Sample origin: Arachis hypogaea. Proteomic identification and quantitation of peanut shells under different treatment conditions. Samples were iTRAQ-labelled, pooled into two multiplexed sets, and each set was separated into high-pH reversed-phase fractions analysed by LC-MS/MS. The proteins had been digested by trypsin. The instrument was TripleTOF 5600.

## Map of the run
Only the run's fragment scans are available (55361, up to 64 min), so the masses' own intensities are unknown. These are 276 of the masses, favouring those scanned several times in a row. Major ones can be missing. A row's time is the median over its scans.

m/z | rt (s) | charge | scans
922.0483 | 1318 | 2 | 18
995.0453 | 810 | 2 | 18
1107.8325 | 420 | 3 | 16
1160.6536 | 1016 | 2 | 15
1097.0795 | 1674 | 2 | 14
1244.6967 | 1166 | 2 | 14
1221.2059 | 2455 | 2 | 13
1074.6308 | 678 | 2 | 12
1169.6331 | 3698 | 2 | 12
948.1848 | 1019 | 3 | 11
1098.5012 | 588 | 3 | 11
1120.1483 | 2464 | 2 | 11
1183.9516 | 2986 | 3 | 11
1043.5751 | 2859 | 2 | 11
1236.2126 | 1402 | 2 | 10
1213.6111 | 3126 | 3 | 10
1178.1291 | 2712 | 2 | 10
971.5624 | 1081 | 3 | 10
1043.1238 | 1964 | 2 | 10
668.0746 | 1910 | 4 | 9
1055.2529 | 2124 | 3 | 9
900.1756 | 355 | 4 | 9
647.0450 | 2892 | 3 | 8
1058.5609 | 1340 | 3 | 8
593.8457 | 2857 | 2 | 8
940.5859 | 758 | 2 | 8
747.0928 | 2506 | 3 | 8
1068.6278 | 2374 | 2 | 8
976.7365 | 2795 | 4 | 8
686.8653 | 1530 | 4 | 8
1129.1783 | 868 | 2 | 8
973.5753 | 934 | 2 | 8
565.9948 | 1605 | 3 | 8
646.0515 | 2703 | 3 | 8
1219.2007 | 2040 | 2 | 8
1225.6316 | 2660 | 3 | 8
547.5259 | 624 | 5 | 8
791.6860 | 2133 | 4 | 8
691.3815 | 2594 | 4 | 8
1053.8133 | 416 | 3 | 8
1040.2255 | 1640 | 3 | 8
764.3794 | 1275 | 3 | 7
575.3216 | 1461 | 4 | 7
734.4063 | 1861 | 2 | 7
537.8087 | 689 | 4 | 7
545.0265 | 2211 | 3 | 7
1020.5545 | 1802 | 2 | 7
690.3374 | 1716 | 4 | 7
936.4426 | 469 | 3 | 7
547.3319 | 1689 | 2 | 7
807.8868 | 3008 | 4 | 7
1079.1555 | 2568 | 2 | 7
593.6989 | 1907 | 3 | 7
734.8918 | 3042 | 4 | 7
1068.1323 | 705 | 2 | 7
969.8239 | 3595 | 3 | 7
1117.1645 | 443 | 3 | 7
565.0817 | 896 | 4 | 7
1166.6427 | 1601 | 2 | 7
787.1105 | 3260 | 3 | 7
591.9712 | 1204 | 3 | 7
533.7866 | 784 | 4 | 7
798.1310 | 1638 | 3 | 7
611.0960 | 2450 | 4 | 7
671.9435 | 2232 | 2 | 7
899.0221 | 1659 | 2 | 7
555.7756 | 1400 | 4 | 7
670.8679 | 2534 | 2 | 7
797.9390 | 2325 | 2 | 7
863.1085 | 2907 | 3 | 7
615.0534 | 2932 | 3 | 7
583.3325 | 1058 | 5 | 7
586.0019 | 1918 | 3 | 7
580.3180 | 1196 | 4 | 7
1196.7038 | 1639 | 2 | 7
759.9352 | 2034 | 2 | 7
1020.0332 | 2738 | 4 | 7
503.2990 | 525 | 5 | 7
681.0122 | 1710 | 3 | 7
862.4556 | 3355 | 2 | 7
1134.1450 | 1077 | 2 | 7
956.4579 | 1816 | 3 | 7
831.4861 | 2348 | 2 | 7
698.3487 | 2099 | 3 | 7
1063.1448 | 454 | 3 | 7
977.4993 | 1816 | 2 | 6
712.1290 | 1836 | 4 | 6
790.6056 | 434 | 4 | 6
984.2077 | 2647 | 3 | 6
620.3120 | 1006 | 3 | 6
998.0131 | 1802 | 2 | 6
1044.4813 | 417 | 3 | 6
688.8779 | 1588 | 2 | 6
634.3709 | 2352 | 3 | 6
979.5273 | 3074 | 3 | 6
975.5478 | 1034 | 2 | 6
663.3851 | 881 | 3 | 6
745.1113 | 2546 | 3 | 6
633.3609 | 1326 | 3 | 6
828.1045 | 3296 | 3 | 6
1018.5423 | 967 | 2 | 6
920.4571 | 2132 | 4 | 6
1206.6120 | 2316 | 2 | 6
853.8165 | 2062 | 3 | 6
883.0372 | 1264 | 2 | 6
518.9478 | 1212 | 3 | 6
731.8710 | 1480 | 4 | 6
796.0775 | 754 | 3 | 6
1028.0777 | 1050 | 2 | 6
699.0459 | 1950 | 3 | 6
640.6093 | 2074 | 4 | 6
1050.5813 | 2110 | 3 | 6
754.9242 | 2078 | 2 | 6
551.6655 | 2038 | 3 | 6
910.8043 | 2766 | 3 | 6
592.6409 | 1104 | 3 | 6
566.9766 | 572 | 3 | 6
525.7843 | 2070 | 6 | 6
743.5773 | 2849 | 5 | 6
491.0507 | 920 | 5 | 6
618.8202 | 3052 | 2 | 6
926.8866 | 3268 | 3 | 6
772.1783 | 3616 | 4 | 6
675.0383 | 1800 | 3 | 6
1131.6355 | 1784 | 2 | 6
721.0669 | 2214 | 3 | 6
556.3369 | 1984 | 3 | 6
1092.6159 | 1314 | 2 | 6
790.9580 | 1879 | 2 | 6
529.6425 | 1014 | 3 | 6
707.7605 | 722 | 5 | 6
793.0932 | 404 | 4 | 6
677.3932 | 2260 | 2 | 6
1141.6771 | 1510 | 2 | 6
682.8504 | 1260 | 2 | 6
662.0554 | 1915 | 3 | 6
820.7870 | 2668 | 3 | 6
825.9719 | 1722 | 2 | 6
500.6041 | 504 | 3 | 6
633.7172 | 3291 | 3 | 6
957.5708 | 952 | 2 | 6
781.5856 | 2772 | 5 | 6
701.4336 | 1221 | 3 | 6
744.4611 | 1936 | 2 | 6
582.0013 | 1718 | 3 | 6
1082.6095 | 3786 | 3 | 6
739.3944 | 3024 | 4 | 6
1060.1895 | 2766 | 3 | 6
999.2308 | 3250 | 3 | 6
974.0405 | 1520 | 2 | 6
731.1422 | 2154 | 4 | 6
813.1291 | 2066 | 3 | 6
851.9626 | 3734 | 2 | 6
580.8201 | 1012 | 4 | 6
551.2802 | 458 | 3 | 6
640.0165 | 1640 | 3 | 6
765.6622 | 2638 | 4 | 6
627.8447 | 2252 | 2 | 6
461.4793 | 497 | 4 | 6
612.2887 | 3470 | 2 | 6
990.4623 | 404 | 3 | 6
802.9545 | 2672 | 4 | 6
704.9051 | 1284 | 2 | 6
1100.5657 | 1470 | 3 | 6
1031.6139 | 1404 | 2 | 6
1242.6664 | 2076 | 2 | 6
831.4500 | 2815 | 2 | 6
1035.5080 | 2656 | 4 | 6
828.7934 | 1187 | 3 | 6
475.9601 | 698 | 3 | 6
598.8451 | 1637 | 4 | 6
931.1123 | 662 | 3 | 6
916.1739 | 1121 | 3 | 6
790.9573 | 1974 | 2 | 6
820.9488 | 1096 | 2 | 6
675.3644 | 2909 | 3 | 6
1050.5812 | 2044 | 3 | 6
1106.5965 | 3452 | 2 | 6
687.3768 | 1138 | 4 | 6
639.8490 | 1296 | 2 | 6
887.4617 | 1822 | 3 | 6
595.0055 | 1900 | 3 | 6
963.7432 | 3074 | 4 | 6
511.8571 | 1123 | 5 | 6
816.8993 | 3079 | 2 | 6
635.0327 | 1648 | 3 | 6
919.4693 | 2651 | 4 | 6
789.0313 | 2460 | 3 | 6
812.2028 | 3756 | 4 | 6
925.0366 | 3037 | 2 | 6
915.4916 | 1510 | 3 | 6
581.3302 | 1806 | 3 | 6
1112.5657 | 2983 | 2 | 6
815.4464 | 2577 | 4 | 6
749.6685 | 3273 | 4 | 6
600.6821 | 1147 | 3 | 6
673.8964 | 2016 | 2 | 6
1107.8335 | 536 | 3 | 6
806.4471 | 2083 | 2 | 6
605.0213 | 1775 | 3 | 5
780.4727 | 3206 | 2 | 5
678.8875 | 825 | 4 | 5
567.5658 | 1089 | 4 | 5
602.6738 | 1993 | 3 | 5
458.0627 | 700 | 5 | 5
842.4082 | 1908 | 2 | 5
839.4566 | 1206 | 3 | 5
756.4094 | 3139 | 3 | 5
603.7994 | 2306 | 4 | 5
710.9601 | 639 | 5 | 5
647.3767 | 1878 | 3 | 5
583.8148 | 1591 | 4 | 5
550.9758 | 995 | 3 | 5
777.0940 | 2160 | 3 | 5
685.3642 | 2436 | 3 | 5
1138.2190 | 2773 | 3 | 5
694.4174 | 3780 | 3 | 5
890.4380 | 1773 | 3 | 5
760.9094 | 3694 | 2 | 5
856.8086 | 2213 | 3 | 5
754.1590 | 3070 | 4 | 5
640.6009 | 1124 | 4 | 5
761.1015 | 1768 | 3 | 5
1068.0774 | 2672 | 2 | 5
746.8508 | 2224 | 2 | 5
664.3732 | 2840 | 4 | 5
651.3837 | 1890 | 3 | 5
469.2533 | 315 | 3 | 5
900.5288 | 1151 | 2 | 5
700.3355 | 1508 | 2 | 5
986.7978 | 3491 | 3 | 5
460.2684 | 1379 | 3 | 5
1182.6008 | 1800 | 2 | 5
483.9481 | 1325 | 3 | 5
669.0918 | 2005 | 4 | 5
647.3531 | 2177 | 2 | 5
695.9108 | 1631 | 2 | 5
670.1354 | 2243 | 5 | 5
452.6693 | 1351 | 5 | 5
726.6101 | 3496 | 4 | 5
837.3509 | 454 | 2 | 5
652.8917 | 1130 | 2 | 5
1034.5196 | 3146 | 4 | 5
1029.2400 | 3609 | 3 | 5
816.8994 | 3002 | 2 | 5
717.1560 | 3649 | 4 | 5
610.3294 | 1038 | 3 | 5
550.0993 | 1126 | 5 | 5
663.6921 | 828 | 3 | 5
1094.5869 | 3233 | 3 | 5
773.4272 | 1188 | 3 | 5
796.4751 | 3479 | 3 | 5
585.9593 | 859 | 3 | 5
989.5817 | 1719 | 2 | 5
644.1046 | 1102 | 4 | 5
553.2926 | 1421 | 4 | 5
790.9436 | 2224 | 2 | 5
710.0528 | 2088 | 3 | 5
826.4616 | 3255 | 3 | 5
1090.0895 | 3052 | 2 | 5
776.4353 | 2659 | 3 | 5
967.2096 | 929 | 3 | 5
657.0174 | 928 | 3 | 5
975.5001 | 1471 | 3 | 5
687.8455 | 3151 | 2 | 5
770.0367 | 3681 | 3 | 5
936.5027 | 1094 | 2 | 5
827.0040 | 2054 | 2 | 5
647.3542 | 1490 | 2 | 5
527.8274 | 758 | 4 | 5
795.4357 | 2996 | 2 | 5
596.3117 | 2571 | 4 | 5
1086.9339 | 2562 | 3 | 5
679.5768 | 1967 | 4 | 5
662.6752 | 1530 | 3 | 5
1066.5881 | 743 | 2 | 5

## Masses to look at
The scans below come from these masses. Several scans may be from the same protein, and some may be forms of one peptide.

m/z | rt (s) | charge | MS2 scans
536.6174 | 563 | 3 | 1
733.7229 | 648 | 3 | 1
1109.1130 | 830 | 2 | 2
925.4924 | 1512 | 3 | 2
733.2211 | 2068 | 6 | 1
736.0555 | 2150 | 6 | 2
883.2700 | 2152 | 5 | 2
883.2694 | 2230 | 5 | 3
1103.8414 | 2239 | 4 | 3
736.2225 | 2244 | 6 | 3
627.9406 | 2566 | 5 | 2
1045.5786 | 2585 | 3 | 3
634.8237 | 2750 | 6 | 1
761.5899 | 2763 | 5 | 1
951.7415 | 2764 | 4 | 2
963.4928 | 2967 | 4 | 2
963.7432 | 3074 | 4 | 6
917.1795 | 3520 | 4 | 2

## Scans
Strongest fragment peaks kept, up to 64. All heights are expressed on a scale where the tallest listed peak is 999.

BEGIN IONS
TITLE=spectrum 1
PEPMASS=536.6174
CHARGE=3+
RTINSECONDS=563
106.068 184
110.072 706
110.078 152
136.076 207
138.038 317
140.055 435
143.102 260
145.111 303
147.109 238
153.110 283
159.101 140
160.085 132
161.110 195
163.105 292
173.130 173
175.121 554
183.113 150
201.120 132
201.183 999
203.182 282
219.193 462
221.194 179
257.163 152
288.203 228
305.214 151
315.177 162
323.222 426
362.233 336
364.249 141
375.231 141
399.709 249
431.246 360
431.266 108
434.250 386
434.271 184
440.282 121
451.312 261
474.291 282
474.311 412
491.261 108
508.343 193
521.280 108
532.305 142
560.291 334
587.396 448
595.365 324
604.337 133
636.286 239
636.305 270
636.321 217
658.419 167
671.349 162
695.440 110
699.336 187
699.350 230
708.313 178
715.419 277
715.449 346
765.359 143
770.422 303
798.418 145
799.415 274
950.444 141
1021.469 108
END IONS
Sequence: [iTRAQ8plex]-ESDEQGAIVTVR (99%)
Protein: a variant or close relative of Cupin type-1 domain-containing protein (Ahy_A06g027766, A0A445CPR7)
Fragment annotation: 175.121 = y1, 375.231 = y3, 474.311 = y4, 587.396 = y5, 658.419 = y6, 715.449 = y7, 434.250 = b1, 521.280 = b2, 636.321 = b3, 765.359 = b4, 950.444 = b6, 1021.469 = b7, 257.163 = y2-NH3, 305.214 = tag ion

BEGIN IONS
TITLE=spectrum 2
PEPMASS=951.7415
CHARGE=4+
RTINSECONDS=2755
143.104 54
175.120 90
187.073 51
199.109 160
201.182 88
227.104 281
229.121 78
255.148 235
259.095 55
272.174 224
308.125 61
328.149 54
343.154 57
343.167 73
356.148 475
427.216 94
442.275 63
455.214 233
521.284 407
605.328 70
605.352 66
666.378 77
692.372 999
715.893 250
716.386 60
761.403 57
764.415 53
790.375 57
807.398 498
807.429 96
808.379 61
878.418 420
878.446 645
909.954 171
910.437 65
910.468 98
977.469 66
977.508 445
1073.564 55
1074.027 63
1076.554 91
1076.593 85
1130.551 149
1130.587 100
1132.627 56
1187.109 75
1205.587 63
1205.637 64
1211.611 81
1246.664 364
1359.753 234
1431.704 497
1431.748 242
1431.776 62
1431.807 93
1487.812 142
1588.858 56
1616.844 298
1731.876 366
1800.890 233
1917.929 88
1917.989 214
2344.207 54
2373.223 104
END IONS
Sequence: [iTRAQ8plex]-TDSRPSIANLAGEN[Deamidated]SVIDNLPEEVVAN[Deamidated]SYGLPR (98%)
Protein: a variant or close relative of Cupin type-1 domain-containing protein (Ahy_A06g027766, A0A445CPR7)
Fragment annotation: 175.120 = y1, 272.174 = y2, 442.275 = y4, 605.352 = y5, 692.372 = y6, 807.398 = y7, 878.446 = y8, 977.508 = y9, 1076.593 = y10, 1205.637 = y11, 1431.704 = y13, 521.284 = b2, 764.415 = b4, 1132.627 = b8, 1246.664 = b9, 1359.753 = b10, 715.893 = b11++, 1487.812 = b12, 1616.844 = b13, 1731.876 = b14, 909.954 = b15++, 1917.989 = b16, 1073.564 = b18++, 1130.587 = b19++, 2373.223 = b20, 1187.109 = b20++, 255.148 = y2-NH3, 790.375 = y7-NH3, 878.418 = y16-H2O++, 1800.890 = b15-H2O, 1588.858 = a13, 187.073 = int(GE), 199.109 = int(PE-CO), 227.104 = int(PE), 308.125 = int(SYG), 356.148 = int(PEE), 455.214 = int(PEEV)

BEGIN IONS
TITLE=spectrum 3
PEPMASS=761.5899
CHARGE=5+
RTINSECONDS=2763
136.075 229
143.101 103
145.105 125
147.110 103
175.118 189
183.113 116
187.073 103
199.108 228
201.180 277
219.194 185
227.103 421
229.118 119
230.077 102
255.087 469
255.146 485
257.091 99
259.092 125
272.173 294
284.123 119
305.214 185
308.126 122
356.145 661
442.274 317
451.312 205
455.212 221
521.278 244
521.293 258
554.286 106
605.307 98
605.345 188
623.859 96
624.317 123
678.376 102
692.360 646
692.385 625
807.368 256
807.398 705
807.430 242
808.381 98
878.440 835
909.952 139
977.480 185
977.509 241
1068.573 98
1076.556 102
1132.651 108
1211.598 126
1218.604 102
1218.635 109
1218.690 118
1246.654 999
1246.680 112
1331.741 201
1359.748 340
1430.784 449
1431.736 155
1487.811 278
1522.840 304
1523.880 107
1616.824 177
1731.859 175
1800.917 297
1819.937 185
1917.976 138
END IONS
Same neutral mass as scan 2, at another charge and at about the same time. Shared peaks include that scan's y1, y2, y4, y5, y6, y7, y8 and y9.
Sequence: [iTRAQ8plex]-TDSRPSIANLAGEN[Deamidated]SVIDNLPEEVVAN[Deamidated]SYGLPR (90%)
Protein: a variant or close relative of Cupin type-1 domain-containing protein (Ahy_A06g027766, A0A445CPR7)
Fragment annotation: 175.118 = y1, 272.173 = y2, 442.274 = y4, 605.345 = y5, 692.360 = y6, 807.398 = y7, 878.440 = y8, 977.509 = y9, 1076.556 = y10, 1431.736 = y13, 521.293 = b2, 1246.680 = b9, 1359.748 = b10, 1430.784 = b11, 1487.811 = b12, 1616.824 = b13, 1731.859 = b14, 909.952 = b15++, 1917.976 = b16, 255.146 = y2-NH3, 1800.917 = b15-H2O, 187.073 = int(GE), 199.108 = int(PE-CO), 227.103 = int(PE), 229.118 = int(ID), 230.077 = int(DN), 259.092 = int(EE), 308.126 = int(SYG), 356.145 = int(PEE), 455.212 = int(PEEV), 136.075 = imm Y, 305.214 = tag ion

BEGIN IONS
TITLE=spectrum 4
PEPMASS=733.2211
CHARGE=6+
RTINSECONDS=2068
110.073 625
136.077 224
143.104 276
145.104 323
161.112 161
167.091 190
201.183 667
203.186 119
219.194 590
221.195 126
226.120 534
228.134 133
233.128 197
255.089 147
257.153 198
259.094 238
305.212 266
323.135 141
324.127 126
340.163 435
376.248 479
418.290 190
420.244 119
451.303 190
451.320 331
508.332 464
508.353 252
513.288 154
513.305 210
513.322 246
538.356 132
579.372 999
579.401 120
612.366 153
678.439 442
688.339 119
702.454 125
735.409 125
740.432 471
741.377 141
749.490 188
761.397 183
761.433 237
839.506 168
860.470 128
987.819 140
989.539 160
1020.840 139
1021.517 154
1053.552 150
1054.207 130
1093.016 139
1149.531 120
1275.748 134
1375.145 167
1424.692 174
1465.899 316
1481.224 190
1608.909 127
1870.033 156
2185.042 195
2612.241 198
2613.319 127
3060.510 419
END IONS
Sequence: [iTRAQ8plex]-AHVQVVDSN[Ammonia-loss]GDRVFDEELQEGHVLVVPQNFAVAGK[iTRAQ8plex] (30%) / something unlisted (70%)
Protein: a variant or close relative of Cupin type-1 domain-containing protein (Ahy_A06g027766, A0A445CPR7), if the peptide is right
Fragment annotation: 451.320 = y1, 508.332 = y2, 579.372 = y3, 678.439 = y4, 749.490 = y5, 376.248 = b1, 513.305 = b2, 257.153 = b2++, 612.366 = b3, 740.432 = b4, 839.506 = b5, 2185.042 = b17, 1093.016 = b17++, 2612.241 = b21, 1375.145 = b22++, 1424.692 = b23++, 1481.224 = b24++, 987.819 = b24+++, 3060.510 = b25, 1020.840 = b25+++, 228.134 = int(VQ), 324.127 = int(EGH), 110.073 = imm H, 305.212 = tag ion

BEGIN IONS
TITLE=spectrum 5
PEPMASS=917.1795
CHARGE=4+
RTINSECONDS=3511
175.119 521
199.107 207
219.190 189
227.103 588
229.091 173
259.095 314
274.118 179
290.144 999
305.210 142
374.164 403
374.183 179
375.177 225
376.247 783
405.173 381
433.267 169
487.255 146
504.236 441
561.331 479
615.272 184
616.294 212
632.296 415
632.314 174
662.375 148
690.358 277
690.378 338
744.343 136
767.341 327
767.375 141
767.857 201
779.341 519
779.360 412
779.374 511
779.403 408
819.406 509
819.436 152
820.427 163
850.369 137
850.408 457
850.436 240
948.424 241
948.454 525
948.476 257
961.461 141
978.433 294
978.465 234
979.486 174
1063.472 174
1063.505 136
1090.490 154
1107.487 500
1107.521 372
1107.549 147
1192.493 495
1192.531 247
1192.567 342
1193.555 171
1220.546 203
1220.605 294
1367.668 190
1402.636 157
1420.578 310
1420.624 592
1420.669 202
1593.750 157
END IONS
Sequence: [iTRAQ8plex]-AGQEEEDEGGNIFSGFTPEFLEQAFQVDDR (99%)
Protein: a variant or close relative of Cupin type-1 domain-containing protein (Ahy_A06g027766, A0A445CPR7)
Fragment annotation: 175.119 = y1, 290.144 = y2, 405.173 = y3, 504.236 = y4, 632.296 = y5, 779.374 = y6, 850.408 = y7, 978.465 = y8, 1107.521 = y9, 1220.605 = y10, 1367.668 = y11, 1593.750 = y13, 376.247 = b1, 433.267 = b2, 561.331 = b3, 690.378 = b4, 819.406 = b5, 948.454 = b6, 1063.472 = b7, 1192.531 = b8, 1420.624 = b11, 615.272 = y5-NH3, 1090.490 = y9-NH3, 662.375 = a4, 199.107 = int(TP), 227.103 = int(PE), 229.091 = int(GGN), 487.255 = int(PEFL), 616.294 = int(PEFLE), 305.210 = tag ion

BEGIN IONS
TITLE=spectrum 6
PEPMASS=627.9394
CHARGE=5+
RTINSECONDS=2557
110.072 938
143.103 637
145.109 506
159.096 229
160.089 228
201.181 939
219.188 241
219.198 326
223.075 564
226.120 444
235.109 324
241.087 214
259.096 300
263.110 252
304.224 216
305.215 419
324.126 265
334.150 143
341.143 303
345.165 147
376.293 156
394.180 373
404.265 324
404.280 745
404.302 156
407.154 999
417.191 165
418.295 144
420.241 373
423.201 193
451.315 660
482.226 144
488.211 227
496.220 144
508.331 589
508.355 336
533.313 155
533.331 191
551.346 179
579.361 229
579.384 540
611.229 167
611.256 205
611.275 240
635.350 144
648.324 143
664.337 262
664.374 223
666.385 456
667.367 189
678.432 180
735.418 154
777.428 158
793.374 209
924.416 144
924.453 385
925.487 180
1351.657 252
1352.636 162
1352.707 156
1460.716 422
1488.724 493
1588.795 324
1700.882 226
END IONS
Sequence: [iTRAQ8plex]-VFDEELQEGHVLVVPQN[Deamidated]FAVAGK[iTRAQ8plex] via the M+1 peak (60%) / [iTRAQ8plex]-VFDEELQEGHVLVVPQ[Deamidated]NFAVAGK[iTRAQ8plex] via the M+1 peak (15%) / [iTRAQ8plex]-VFDEELQEGHVLVVPQ[Deamidated]N[Deamidated]FAVAGK[iTRAQ8plex] (10%) / something unlisted (15%)
Protein: a variant or close relative of Cupin type-1 domain-containing protein (Ahy_A06g027766, A0A445CPR7)
Fragment annotation (top candidate): 451.315 = y1, 508.331 = y2, 579.384 = y3, 678.432 = y4, 404.280 = b1, 551.346 = b2, 666.385 = b3, 924.453 = b5, 1351.657 = b9, 1488.724 = b10, 1700.882 = b12, 533.331 = b2-H2O, 376.293 = a1, 1460.716 = a10, 324.126 = int(EGH), 341.143 = int(PQN[Deamidated]), 488.211 = int(PQN[Deamidated]F), 110.072 = imm H

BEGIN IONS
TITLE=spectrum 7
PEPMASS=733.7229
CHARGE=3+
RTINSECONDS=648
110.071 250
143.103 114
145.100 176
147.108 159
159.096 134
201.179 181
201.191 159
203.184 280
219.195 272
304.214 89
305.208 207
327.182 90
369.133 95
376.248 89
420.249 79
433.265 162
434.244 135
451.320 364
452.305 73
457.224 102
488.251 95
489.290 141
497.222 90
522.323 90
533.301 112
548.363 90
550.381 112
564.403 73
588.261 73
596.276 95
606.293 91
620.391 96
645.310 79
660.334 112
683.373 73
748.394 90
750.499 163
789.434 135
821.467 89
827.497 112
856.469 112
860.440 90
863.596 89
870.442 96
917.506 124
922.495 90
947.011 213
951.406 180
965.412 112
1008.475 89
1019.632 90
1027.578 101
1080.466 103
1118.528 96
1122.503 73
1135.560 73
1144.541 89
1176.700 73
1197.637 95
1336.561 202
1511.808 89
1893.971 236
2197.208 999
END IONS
Sequence: [iTRAQ8plex]-GEN[Deamidated]ESEEQGAIVTVK[iTRAQ8plex] (80%) / something unlisted (20%)
Protein: a variant or close relative of Cupin type-1 domain-containing protein (Ahy_A06g027766, A0A445CPR7), if the peptide is right
Fragment annotation: 451.320 = y1, 550.381 = y2, 750.499 = y4, 863.596 = y5, 606.293 = b3, 951.406 = b6, 1080.466 = b7, 1336.561 = b10, 305.208 = tag ion

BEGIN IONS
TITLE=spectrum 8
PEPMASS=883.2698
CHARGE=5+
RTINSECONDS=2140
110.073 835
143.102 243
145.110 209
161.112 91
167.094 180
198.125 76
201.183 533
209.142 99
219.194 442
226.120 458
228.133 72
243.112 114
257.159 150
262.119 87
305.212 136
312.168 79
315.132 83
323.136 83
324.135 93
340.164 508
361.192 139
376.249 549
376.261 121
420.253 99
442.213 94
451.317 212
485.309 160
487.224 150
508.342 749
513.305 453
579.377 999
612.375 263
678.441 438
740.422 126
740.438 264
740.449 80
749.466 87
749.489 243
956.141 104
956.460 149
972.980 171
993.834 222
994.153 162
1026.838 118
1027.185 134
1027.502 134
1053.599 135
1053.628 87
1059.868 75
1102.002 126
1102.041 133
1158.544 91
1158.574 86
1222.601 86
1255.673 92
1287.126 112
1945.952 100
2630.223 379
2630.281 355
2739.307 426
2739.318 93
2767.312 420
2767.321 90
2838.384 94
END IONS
Sequence: [iTRAQ8plex]-AHVQVVDSN[Deamidated]GDRVFDEELQEGHVLVVPQNFAVAGK[iTRAQ8plex] (90%)
Protein: a variant or close relative of Cupin type-1 domain-containing protein (Ahy_A06g027766, A0A445CPR7)
Fragment annotation: 451.317 = y1, 508.342 = y2, 579.377 = y3, 678.441 = y4, 749.489 = y5, 376.249 = b1, 513.305 = b2, 257.159 = b2++, 612.375 = b3, 740.438 = b4, 420.253 = b5++, 1053.599 = b7, 1255.673 = b9, 972.980 = b15++, 1102.041 = b17++, 1158.574 = b18++, 1222.601 = b19++, 1287.126 = b20++, 2630.281 = b21, 2767.321 = b22, 956.141 = b23+++, 993.834 = b24+++, 1026.838 = b25+++, 1059.868 = b26+++, 485.309 = a2, 2739.318 = a22, 198.125 = int(PQ-CO), 226.120 = int(PQ), 228.133 = int(VQ), 262.119 = int(NF), 315.132 = int(QEG), 340.164 = int(PQN), 110.073 = imm H, 305.212 = tag ion

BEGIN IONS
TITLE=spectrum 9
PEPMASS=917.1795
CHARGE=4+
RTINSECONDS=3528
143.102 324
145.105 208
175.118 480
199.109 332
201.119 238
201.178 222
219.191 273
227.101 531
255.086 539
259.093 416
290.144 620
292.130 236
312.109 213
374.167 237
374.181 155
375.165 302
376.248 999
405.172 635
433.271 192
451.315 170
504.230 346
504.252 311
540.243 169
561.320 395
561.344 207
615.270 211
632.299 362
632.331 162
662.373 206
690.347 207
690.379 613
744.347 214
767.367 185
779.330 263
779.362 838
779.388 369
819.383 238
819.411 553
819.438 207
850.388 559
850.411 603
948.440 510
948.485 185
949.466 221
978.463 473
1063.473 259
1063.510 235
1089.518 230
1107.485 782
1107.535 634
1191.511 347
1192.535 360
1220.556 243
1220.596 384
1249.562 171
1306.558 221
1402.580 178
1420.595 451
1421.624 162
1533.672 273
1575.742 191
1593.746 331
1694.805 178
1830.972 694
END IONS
The same precursor as scan 5 and at about the same time. Shared peaks include that scan's y3, y4, y5, y6, y7, y8, y10 and y13.
Sequence: [iTRAQ8plex]-AGQEEEDEGGNIFSGFTPEFLEQAFQVDDR (99%)
Protein: a variant or close relative of Cupin type-1 domain-containing protein (Ahy_A06g027766, A0A445CPR7)
Fragment annotation: 175.118 = y1, 290.144 = y2, 405.172 = y3, 504.230 = y4, 632.299 = y5, 779.362 = y6, 850.411 = y7, 978.463 = y8, 1107.485 = y9, 1220.596 = y10, 1593.746 = y13, 1694.805 = y14, 376.248 = b1, 433.271 = b2, 561.320 = b3, 690.379 = b4, 819.411 = b5, 948.440 = b6, 1063.473 = b7, 1192.535 = b8, 1249.562 = b9, 1306.558 = b10, 1420.595 = b11, 1533.672 = b12, 615.270 = y5-NH3, 1575.742 = y13-H2O, 1402.580 = b11-H2O, 662.373 = a4, 227.101 = int(PE), 259.093 = int(EE), 374.167 = int(PEF)

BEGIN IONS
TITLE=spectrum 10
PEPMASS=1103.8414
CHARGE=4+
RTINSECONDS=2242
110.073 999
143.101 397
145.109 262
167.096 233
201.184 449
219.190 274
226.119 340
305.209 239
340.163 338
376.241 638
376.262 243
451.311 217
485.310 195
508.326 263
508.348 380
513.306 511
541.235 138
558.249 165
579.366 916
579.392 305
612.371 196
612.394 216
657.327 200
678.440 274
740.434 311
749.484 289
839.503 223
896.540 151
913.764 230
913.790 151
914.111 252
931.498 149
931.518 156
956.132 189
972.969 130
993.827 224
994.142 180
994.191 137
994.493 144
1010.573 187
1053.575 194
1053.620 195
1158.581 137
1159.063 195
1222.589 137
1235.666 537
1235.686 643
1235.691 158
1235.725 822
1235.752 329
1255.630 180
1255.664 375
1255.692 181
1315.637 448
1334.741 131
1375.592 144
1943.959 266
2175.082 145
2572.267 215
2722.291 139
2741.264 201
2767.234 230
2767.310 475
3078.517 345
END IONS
Same neutral mass as scan 8, in a different charge state, but 2 min later. Shared peaks include that scan's b22, b23+++, b24+++, y1, y2, y3, y4 and y5.
Sequence: [iTRAQ8plex]-AHVQVVDSN[Deamidated]GDRVFDEELQEGHVLVVPQNFAVAGK[iTRAQ8plex] (90%)
Protein: a variant or close relative of Cupin type-1 domain-containing protein (Ahy_A06g027766, A0A445CPR7)
Fragment annotation: 451.311 = y1, 508.348 = y2, 579.366 = y3, 678.440 = y4, 749.484 = y5, 896.540 = y6, 1235.691 = y9, 513.306 = b2, 612.371 = b3, 740.434 = b4, 839.503 = b5, 1053.620 = b7, 1255.664 = b9, 1158.581 = b18++, 1222.589 = b19++, 1315.637 = b21++, 2767.310 = b22, 956.132 = b23+++, 993.827 = b24+++, 3078.517 = b25, 1943.959 = b33-H2O++, 485.310 = a2, 226.119 = int(PQ), 340.163 = int(PQN), 110.073 = imm H, 305.209 = tag ion

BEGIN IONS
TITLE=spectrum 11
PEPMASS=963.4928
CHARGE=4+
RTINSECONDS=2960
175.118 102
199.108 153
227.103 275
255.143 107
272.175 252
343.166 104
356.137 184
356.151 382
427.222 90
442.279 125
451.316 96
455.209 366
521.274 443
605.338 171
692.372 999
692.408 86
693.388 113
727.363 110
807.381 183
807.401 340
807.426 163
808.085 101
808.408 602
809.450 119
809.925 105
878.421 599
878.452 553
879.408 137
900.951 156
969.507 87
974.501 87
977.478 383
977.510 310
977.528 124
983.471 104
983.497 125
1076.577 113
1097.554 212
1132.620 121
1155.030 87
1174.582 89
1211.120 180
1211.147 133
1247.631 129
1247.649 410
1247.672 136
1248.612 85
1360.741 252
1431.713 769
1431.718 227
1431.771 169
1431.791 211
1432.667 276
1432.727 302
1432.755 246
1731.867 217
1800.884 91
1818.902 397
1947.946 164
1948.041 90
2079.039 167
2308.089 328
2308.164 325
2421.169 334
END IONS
Sequence: [iTRAQ8plex]-TDSRPSIANLAGENSFIDNLPEEVVAN[Deamidated]SYGLPR (70%) / [iTRAQ8plex]-TDSRPSIAN[Deamidated]LAGENSFIDNLPEEVVANSYGLPR (20%)
Protein: a variant or close relative of Cupin type-1 domain-containing protein (Ahy_A06g027766, A0A445CPR7)
Fragment annotation (top candidate): 175.118 = y1, 272.175 = y2, 442.279 = y4, 605.338 = y5, 692.372 = y6, 807.401 = y7, 878.452 = y8, 977.510 = y9, 1076.577 = y10, 1431.713 = y13, 2421.169 = y22, 1132.620 = b8, 255.143 = y2-NH3, 878.421 = y16-H2O++, 1800.884 = b15-NH3, 900.951 = b15-NH3++, 1947.946 = b16-NH3, 974.501 = b16-NH3++

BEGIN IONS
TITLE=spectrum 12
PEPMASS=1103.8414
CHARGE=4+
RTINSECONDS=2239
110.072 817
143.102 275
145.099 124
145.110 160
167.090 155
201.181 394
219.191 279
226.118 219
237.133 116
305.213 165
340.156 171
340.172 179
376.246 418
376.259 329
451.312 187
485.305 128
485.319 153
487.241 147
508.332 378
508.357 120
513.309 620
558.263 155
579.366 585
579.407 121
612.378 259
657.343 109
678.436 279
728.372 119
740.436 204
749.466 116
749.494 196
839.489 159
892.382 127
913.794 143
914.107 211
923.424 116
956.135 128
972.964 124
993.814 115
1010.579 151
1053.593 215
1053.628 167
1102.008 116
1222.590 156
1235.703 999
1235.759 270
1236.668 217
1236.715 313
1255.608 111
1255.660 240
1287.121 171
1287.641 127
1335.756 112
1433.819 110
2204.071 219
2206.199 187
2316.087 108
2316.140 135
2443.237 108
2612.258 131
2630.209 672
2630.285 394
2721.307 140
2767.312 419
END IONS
Same precursor as scan 10 and at about the same time. The peaks in common include that scan's b22, b23+++, b24+++, y1, y3, y4, y5 and y9.
Sequence: [iTRAQ8plex]-AHVQVVDSN[Deamidated]GDRVFDEELQEGHVLVVPQNFAVAGK[iTRAQ8plex] (90%)
Protein: a variant or close relative of Cupin type-1 domain-containing protein (Ahy_A06g027766, A0A445CPR7)
Fragment annotation: 451.312 = y1, 508.332 = y2, 579.366 = y3, 678.436 = y4, 749.494 = y5, 1010.579 = y7, 1235.703 = y9, 1433.819 = y11, 376.246 = b1, 513.309 = b2, 612.378 = b3, 740.436 = b4, 839.489 = b5, 1053.593 = b7, 1255.660 = b9, 2316.140 = b18, 1222.590 = b19++, 1287.121 = b20++, 2630.285 = b21, 2767.312 = b22, 956.135 = b23+++, 993.814 = b24+++, 2612.258 = b21-H2O, 485.319 = a2, 226.118 = int(PQ), 237.133 = int(HV), 558.263 = int(PQNFA), 110.072 = imm H, 305.213 = tag ion, 1236.715 = y9 isotope

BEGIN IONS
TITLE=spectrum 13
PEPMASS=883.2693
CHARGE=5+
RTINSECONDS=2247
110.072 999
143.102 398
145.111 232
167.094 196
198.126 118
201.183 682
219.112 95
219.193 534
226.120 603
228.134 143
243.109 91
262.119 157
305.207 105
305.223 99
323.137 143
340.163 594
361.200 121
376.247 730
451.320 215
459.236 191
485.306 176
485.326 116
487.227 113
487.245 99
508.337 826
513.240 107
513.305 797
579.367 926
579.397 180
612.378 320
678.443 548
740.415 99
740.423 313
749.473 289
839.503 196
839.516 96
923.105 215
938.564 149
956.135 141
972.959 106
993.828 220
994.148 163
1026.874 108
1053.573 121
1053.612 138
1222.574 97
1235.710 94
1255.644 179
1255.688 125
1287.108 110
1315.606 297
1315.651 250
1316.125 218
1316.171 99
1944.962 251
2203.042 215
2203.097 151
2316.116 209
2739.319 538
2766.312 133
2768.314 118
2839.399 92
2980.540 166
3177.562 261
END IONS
The same precursor as scan 8, but 2 min later. The peaks in common include scan 8's b20++, b23+++, b24+++, y1, y2, y3, y4 and y5.
Sequence: [iTRAQ8plex]-AHVQVVDSN[Deamidated]GDRVFDEELQEGHVLVVPQNFAVAGK[iTRAQ8plex] (95%)
Protein: a variant or close relative of Cupin type-1 domain-containing protein (Ahy_A06g027766, A0A445CPR7)
Fragment annotation: 451.320 = y1, 508.337 = y2, 579.367 = y3, 678.443 = y4, 749.473 = y5, 1235.710 = y9, 376.247 = b1, 513.305 = b2, 612.378 = b3, 740.423 = b4, 839.503 = b5, 938.564 = b6, 1053.612 = b7, 1255.644 = b9, 1944.962 = b15, 2203.042 = b17, 2316.116 = b18, 1222.574 = b19++, 1287.108 = b20++, 1315.651 = b21++, 923.105 = b22+++, 956.135 = b23+++, 993.828 = b24+++, 3177.562 = b26, 485.306 = a2, 219.112 = int(FA), 228.134 = int(VQ), 243.109 = int(QN), 262.119 = int(NF), 487.227 = int(PQNF), 110.072 = imm H

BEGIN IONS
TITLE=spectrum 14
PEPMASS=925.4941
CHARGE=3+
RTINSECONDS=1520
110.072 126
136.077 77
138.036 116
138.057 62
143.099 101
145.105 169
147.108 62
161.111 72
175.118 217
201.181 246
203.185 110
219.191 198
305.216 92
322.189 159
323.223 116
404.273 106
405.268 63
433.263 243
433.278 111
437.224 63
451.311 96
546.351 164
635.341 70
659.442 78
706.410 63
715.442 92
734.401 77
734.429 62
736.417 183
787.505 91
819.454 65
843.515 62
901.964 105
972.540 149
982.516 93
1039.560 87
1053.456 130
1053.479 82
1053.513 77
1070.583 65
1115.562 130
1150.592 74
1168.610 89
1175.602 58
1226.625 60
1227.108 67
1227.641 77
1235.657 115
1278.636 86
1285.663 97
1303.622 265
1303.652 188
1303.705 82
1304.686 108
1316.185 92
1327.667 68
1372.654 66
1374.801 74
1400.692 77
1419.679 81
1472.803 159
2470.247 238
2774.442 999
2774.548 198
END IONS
Sequence: [iTRAQ8plex]-QILQNLRGEN[Deamidated]ESDEQGAIVTVR (80%) / something unlisted (20%)
Protein: a variant or close relative of Cupin type-1 domain-containing protein (Ahy_A06g027766, A0A445CPR7), if the peptide is right
Fragment annotation: 175.118 = y1, 715.442 = y7, 843.515 = y8, 972.540 = y9, 1303.652 = y12, 433.278 = b1, 546.351 = b2, 659.442 = b3, 787.505 = b4, 736.417 = b10++, 901.964 = b13++, 1285.663 = y12-H2O, 1400.692 = y13-H2O, 405.268 = a1, 305.216 = tag ion

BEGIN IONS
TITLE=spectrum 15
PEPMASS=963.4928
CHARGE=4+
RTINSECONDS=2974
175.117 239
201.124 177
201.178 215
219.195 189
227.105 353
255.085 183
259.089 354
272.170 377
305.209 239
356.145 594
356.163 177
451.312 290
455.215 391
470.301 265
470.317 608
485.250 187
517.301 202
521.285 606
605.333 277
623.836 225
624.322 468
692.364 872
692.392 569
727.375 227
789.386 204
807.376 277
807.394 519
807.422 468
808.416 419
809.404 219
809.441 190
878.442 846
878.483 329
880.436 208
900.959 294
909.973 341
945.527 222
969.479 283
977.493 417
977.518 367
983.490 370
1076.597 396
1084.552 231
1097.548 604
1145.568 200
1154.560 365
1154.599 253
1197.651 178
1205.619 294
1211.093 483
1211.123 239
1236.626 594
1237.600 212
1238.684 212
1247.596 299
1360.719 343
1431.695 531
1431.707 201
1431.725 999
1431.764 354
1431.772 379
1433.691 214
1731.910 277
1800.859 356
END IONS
Sequence: [iTRAQ8plex]-TDSRPSIAN[Deamidated]LAGENSFIDNLPEEVVANSYGLPR (50%) / [iTRAQ8plex]-TDSRPSIANLAGENSFIDNLPEEVVAN[Deamidated]SYGLPR (35%) / something unlisted (15%)
Protein: a variant or close relative of Cupin type-1 domain-containing protein (Ahy_A06g027766, A0A445CPR7)
Fragment annotation (top candidate): 175.117 = y1, 272.170 = y2, 605.333 = y5, 692.364 = y6, 521.285 = b2, 624.322 = b9++, 1360.719 = b10, 1431.772 = b11, 809.404 = b13++, 1731.910 = b14, 909.973 = b15++, 983.490 = b16++, 1097.548 = b18++, 1154.560 = b19++, 1211.123 = b20++, 789.386 = y7-NH3, 878.442 = y16-NH3++, 1237.600 = y23-NH3++, 1800.859 = b15-H2O, 900.959 = b15-H2O++, 1145.568 = b19-H2O++, 356.145 = int(PEE), 305.209 = tag ion

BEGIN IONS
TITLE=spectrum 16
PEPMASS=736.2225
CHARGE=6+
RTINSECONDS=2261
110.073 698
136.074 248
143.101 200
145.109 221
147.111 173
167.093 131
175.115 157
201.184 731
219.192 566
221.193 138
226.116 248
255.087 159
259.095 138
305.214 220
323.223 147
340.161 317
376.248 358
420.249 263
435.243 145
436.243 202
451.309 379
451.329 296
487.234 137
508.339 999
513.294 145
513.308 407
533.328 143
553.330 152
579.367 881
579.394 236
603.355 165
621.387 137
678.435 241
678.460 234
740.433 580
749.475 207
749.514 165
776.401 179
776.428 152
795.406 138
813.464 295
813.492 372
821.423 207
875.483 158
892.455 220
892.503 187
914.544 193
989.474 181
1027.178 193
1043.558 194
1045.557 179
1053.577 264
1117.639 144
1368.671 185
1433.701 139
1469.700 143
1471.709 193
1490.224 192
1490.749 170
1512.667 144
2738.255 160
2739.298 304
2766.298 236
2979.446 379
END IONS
Same neutral mass as scan 13, at another charge and at about the same time. Shared peaks include that scan's b1, b2, b4, y1, y2, y3, y4 and y5.
Sequence: [iTRAQ8plex]-AHVQVVDSN[Deamidated]GDRVFDEELQEGHVLVVPQNFAVAGK[iTRAQ8plex] (60%) / something unlisted (40%)
Protein: a variant or close relative of Cupin type-1 domain-containing protein (Ahy_A06g027766, A0A445CPR7), if the peptide is right
Fragment annotation: 451.309 = y1, 508.339 = y2, 579.367 = y3, 678.435 = y4, 749.475 = y5, 376.248 = b1, 513.308 = b2, 740.433 = b4, 420.249 = b5++, 1053.577 = b7, 1433.701 = b23++, 2979.446 = b24, 1490.224 = b24++, 110.073 = imm H

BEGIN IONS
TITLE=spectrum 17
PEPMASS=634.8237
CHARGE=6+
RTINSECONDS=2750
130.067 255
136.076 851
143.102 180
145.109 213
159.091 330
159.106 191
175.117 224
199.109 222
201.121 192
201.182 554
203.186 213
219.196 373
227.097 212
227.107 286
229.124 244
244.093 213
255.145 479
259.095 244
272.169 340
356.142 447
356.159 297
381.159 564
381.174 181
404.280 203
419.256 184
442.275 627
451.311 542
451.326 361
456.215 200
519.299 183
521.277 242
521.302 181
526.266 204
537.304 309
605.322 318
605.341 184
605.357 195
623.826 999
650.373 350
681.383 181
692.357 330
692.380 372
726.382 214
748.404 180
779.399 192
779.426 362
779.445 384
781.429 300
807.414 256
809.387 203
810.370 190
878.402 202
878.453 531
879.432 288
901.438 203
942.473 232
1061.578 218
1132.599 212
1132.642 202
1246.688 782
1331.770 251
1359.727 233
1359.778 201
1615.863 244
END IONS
Sequence: [iTRAQ8plex]-TDSRPSIANLAGENSVIDNLPEEVVAN[Deamidated]SYGLPR via the M+1 peak (20%) / [iTRAQ8plex]-TDSRPSIANLAGEN[Deamidated]SVIDNLPEEVVAN[Deamidated]SYGLPR (20%) / [iTRAQ8plex]-TDSRPSIANLAGENSVIDN[Deamidated]LPEEVVAN[Deamidated]SYGLPR (15%) / something unlisted (45%)
Protein: a variant or close relative of Cupin type-1 domain-containing protein (Ahy_A06g027766, A0A445CPR7), if the peptide is right
Fragment annotation (top candidate): 175.117 = y1, 272.169 = y2, 442.275 = y4, 605.341 = y5, 692.380 = y6, 807.414 = y7, 878.453 = y8, 521.277 = b2, 1061.578 = b7, 1132.642 = b8, 1246.688 = b9, 623.826 = b9++, 1359.778 = b10, 255.145 = y2-NH3, 136.076 = imm Y

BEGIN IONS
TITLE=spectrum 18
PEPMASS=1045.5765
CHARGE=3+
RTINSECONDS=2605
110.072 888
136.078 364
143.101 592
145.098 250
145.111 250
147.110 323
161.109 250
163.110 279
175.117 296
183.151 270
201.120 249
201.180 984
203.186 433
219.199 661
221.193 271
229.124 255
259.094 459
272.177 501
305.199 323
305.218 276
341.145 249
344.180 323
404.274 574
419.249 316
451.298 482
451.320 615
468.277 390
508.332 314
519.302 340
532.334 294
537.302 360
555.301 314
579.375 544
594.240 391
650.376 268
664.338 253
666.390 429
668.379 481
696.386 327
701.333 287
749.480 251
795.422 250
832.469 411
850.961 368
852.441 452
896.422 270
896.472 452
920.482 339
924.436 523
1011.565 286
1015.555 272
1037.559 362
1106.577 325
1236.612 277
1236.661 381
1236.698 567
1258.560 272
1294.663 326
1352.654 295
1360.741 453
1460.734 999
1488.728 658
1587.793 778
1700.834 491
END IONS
Relative to scan 13, the neutral mass is about 1277.60 Da lighter. The peaks in common include that scan's y1, y2, y3 and y5.
Sequence: [iTRAQ8plex]-VFDEELQEGHVLVVPQN[Deamidated]FAVAGK[iTRAQ8plex] (85%) / [iTRAQ8plex]-VFDEELQEGHVLVVPQ[Deamidated]NFAVAGK[iTRAQ8plex] (5%)
Protein: a variant or close relative of Cupin type-1 domain-containing protein (Ahy_A06g027766, A0A445CPR7)
Fragment annotation (top candidate): 451.320 = y1, 508.332 = y2, 579.375 = y3, 749.480 = y5, 1011.565 = y7, 1236.698 = y9, 668.379 = y10++, 404.274 = b1, 795.422 = b4, 1037.559 = b6, 1294.663 = b8, 1488.728 = b10, 1587.793 = b11, 1460.734 = a10, 341.145 = int(PQN[Deamidated]), 110.072 = imm H

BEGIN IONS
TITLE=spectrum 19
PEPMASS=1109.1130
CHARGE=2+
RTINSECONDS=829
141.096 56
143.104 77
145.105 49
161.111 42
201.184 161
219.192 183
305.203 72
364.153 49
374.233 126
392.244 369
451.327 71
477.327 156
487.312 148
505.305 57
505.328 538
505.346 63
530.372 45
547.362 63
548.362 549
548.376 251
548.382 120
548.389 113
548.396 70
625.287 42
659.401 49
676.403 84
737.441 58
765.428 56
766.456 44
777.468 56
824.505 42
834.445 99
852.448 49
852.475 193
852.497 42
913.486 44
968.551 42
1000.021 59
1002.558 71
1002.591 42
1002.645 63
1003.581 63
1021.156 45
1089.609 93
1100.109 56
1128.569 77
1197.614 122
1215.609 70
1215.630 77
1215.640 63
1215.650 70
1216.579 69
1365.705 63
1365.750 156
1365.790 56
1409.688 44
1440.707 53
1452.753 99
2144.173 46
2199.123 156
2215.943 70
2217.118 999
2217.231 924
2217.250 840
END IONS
Sequence: [iTRAQ8plex]-SLPYSP[Oxidation]YSPQTQPK[iTRAQ8plex] (75%) / something unlisted (25%)
Protein: a variant or close relative of Cupin type-1 domain-containing protein (Ahy_A06g027766, A0A445CPR7), if the peptide is right
Fragment annotation: 548.376 = y2, 777.468 = y4, 1002.591 = y6, 1089.609 = y7, 1365.750 = y9, 1452.753 = y10, 913.486 = y13++, 392.244 = b1, 505.328 = b2, 852.475 = b5, 1128.569 = b7, 1215.630 = b8, 1440.707 = b10, 659.401 = y3-NH3, 487.312 = b2-H2O, 1197.614 = b8-H2O, 477.327 = a2, 1100.109 = prec-H2O++, 364.153 = int(YSP[Oxidation])

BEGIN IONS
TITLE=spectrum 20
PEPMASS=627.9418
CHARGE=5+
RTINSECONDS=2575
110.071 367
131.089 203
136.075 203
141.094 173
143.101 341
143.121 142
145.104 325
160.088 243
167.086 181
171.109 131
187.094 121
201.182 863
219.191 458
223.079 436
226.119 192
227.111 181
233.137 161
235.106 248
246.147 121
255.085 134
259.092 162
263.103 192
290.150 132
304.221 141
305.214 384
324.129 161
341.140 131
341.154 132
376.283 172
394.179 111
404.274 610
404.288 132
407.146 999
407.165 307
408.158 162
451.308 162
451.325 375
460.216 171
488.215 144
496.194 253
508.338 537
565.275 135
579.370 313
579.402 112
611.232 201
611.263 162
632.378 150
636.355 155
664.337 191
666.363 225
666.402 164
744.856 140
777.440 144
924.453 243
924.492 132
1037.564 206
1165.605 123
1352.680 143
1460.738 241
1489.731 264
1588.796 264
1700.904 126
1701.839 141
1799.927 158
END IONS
Sequence: [iTRAQ8plex]-VFDEELQEGHVLVVPQN[Deamidated]FAVAGK[iTRAQ8plex] via the M+1 peak (50%) / [iTRAQ8plex]-VFDEELQEGHVLVVPQ[Deamidated]NFAVAGK[iTRAQ8plex] via the M+1 peak (10%) / [iTRAQ8plex]-VFDEELQEGHVLVVPQ[Deamidated]N[Deamidated]FAVAGK[iTRAQ8plex] (5%) / something unlisted (35%)
Protein: a variant or close relative of Cupin type-1 domain-containing protein (Ahy_A06g027766, A0A445CPR7), if the peptide is right
Fragment annotation (top candidate): 451.325 = y1, 508.338 = y2, 579.370 = y3, 404.288 = b1, 924.453 = b5, 1037.564 = b6, 1165.605 = b7, 744.856 = b10++, 1700.904 = b12, 1799.927 = b13, 376.283 = a1, 110.071 = imm H, 305.214 = tag ion

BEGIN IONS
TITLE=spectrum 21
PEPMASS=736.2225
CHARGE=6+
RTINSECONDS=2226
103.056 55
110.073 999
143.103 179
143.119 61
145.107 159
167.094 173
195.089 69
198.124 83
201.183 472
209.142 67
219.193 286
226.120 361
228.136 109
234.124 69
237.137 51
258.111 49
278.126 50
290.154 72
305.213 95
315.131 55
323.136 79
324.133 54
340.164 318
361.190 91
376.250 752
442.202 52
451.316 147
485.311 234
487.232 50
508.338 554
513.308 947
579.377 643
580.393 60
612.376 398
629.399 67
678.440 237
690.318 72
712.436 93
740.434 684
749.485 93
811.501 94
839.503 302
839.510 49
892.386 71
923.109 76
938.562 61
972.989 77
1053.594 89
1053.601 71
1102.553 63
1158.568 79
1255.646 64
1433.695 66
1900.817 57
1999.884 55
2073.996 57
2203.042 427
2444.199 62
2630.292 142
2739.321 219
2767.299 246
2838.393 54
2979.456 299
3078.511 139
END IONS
Same neutral mass as scan 13, in a different charge state and at about the same time. Recurring here: scan 13's b9, b17, b22+++, y1, y2, y3, y4 and y5.
Sequence: [iTRAQ8plex]-AHVQVVDSN[Deamidated]GDRVFDEELQEGHVLVVPQNFAVAGK[iTRAQ8plex] (95%)
Protein: a variant or close relative of Cupin type-1 domain-containing protein (Ahy_A06g027766, A0A445CPR7)
Fragment annotation: 451.316 = y1, 508.338 = y2, 579.377 = y3, 678.440 = y4, 749.485 = y5, 376.250 = b1, 513.308 = b2, 612.376 = b3, 740.434 = b4, 839.503 = b5, 938.562 = b6, 1053.601 = b7, 1255.646 = b9, 972.989 = b15++, 2073.996 = b16, 2203.042 = b17, 1158.568 = b18++, 2444.199 = b19, 2630.292 = b21, 2767.299 = b22, 923.109 = b22+++, 1433.695 = b23++, 2979.456 = b24, 3078.511 = b25, 485.311 = a2, 712.436 = a4, 811.501 = a5, 2739.321 = a22, 167.094 = int(GH-CO), 195.089 = int(GH), 228.136 = int(VQ), 315.131 = int(QEG), 487.232 = int(PQNF), 110.073 = imm H, 305.213 = tag ion

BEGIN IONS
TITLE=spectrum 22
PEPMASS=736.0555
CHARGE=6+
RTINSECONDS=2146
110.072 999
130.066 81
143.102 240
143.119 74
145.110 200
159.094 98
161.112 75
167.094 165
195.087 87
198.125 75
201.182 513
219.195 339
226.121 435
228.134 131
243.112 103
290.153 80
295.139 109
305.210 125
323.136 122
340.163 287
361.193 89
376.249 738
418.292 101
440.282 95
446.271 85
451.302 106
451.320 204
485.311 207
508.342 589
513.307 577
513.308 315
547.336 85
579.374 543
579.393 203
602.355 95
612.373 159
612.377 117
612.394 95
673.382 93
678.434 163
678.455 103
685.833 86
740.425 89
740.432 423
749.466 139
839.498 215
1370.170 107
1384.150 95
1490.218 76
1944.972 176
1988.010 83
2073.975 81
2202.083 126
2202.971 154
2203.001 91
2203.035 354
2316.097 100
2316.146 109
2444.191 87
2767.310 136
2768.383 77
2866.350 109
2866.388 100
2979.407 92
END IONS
Compared with scan 21, the neutral mass is about 1.00 Da lighter. Recurring here: scan 21's b2, b3, b4, b5, y1, y2, y3 and y4. Moved by the same mass: scan 21's b17 to 2202.083.
Sequence: [iTRAQ8plex]-AHVQVVDSNGDRVFDEELQEGHVLVVPQNFAVAGK[iTRAQ8plex] (90%)
Protein: a variant or close relative of Cupin type-1 domain-containing protein (Ahy_A06g027766, A0A445CPR7)
Fragment annotation: 451.320 = y1, 508.342 = y2, 579.374 = y3, 678.455 = y4, 376.249 = b1, 513.308 = b2, 612.377 = b3, 740.432 = b4, 839.498 = b5, 2202.083 = b17, 485.311 = a2, 228.134 = int(VAG), 340.163 = int(PQN), 110.072 = imm H

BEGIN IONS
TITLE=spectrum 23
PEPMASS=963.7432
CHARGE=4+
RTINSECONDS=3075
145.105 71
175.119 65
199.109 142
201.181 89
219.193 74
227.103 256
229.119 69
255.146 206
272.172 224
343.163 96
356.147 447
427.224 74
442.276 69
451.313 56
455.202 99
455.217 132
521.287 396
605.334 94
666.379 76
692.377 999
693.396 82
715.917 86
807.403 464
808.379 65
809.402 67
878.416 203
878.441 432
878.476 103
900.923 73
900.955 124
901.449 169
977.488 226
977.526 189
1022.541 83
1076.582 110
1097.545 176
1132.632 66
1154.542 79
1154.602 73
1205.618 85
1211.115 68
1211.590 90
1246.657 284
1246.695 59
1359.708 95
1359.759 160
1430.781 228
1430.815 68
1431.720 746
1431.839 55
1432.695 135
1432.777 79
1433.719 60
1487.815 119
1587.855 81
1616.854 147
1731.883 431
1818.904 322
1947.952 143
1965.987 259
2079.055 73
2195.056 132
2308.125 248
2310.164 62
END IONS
Sequence: [iTRAQ8plex]-TDSRPSIANLAGEN[Deamidated]SFIDNLPEEVVAN[Deamidated]SYGLPR (98%)
Protein: a variant or close relative of Cupin type-1 domain-containing protein (Ahy_A06g027766, A0A445CPR7)
Fragment annotation: 175.119 = y1, 272.172 = y2, 442.276 = y4, 605.334 = y5, 692.377 = y6, 807.403 = y7, 878.441 = y8, 977.488 = y9, 1076.582 = y10, 1205.618 = y11, 1431.720 = y13, 1211.590 = y22++, 521.287 = b2, 1132.632 = b8, 1246.657 = b9, 1359.759 = b10, 1430.781 = b11, 1487.815 = b12, 1616.854 = b13, 1731.883 = b14, 1818.904 = b15, 1965.987 = b16, 2079.055 = b17, 1097.545 = b18++, 2308.125 = b19, 1211.115 = b20++, 255.146 = y2-NH3, 900.955 = b15-H2O++, 901.449 = b15-NH3++, 1947.952 = b16-H2O, 199.109 = int(PE-CO), 227.103 = int(PE), 229.119 = int(ID), 343.163 = int(IDN), 356.147 = int(PEE), 455.217 = int(PEEV)

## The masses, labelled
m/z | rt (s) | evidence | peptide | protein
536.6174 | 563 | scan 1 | [iTRAQ8plex]-ESDEQGAIVTVR | a variant or close relative of Cupin type-1 domain-containing protein (A0A445CPR7)
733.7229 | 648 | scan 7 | [iTRAQ8plex]-GEN[Deamidated]ESEEQGAIVTVK[iTRAQ8plex] (uncertain) | a variant or close relative of Cupin type-1 domain-containing protein (A0A445CPR7), if the peptide is right
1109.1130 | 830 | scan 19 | [iTRAQ8plex]-SLPYSP[Oxidation]YSPQTQPK[iTRAQ8plex] (uncertain) | a variant or close relative of Cupin type-1 domain-containing protein (A0A445CPR7), if the peptide is right
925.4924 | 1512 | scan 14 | [iTRAQ8plex]-QILQNLRGEN[Deamidated]ESDEQGAIVTVR (uncertain) | a variant or close relative of Cupin type-1 domain-containing protein (A0A445CPR7), if the peptide is right
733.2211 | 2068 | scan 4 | [iTRAQ8plex]-AHVQVVDSN[Ammonia-loss]GDRVFDEELQEGHVLVVPQNFAVAGK[iTRAQ8plex] (only a guess) | a variant or close relative of Cupin type-1 domain-containing protein (A0A445CPR7), if the peptide is right
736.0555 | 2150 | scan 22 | [iTRAQ8plex]-AHVQVVDSNGDRVFDEELQEGHVLVVPQNFAVAGK[iTRAQ8plex] | a variant or close relative of Cupin type-1 domain-containing protein (A0A445CPR7)
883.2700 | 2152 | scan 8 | [iTRAQ8plex]-AHVQVVDSN[Deamidated]GDRVFDEELQEGHVLVVPQNFAVAGK[iTRAQ8plex] | a variant or close relative of Cupin type-1 domain-containing protein (A0A445CPR7)
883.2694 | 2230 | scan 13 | [iTRAQ8plex]-AHVQVVDSN[Deamidated]GDRVFDEELQEGHVLVVPQNFAVAGK[iTRAQ8plex] | a variant or close relative of Cupin type-1 domain-containing protein (A0A445CPR7)
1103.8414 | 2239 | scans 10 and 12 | [iTRAQ8plex]-AHVQVVDSN[Deamidated]GDRVFDEELQEGHVLVVPQNFAVAGK[iTRAQ8plex] | a variant or close relative of Cupin type-1 domain-containing protein (A0A445CPR7)
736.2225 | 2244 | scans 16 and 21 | [iTRAQ8plex]-AHVQVVDSN[Deamidated]GDRVFDEELQEGHVLVVPQNFAVAGK[iTRAQ8plex] | a variant or close relative of Cupin type-1 domain-containing protein (A0A445CPR7)
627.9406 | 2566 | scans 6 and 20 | [iTRAQ8plex]-VFDEELQEGHVLVVPQN[Deamidated]FAVAGK[iTRAQ8plex] via the M+1 peak (uncertain) | a variant or close relative of Cupin type-1 domain-containing protein (A0A445CPR7)
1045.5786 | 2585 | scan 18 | [iTRAQ8plex]-VFDEELQEGHVLVVPQN[Deamidated]FAVAGK[iTRAQ8plex] (site uncertain) | a variant or close relative of Cupin type-1 domain-containing protein (A0A445CPR7)
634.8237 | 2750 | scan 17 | [iTRAQ8plex]-TDSRPSIANLAGENSVIDNLPEEVVAN[Deamidated]SYGLPR via the M+1 peak (only a guess) | a variant or close relative of Cupin type-1 domain-containing protein (A0A445CPR7), if the peptide is right
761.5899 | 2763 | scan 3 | [iTRAQ8plex]-TDSRPSIANLAGEN[Deamidated]SVIDNLPEEVVAN[Deamidated]SYGLPR | a variant or close relative of Cupin type-1 domain-containing protein (A0A445CPR7)
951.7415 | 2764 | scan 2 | [iTRAQ8plex]-TDSRPSIANLAGEN[Deamidated]SVIDNLPEEVVAN[Deamidated]SYGLPR | a variant or close relative of Cupin type-1 domain-containing protein (A0A445CPR7)
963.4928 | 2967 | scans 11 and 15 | [iTRAQ8plex]-TDSRPSIANLAGENSFIDNLPEEVVAN[Deamidated]SYGLPR (site uncertain) | a variant or close relative of Cupin type-1 domain-containing protein (A0A445CPR7)
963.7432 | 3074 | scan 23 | [iTRAQ8plex]-TDSRPSIANLAGEN[Deamidated]SFIDNLPEEVVAN[Deamidated]SYGLPR | a variant or close relative of Cupin type-1 domain-containing protein (A0A445CPR7)
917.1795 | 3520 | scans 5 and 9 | [iTRAQ8plex]-AGQEEEDEGGNIFSGFTPEFLEQAFQVDDR | a variant or close relative of Cupin type-1 domain-containing protein (A0A445CPR7)

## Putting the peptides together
- Scans 1, 2, 3, 5, 6, 8, 9, 10, 11, 12, 13, 15, 18, 21, 22 and 23: 6 peptides of Cupin type-1 domain-containing protein (Ahy_A06g027766, A0A445CPR7) or of its close relatives. Scans 4, 7, 14, 16, 17, 19 and 20 may belong here too.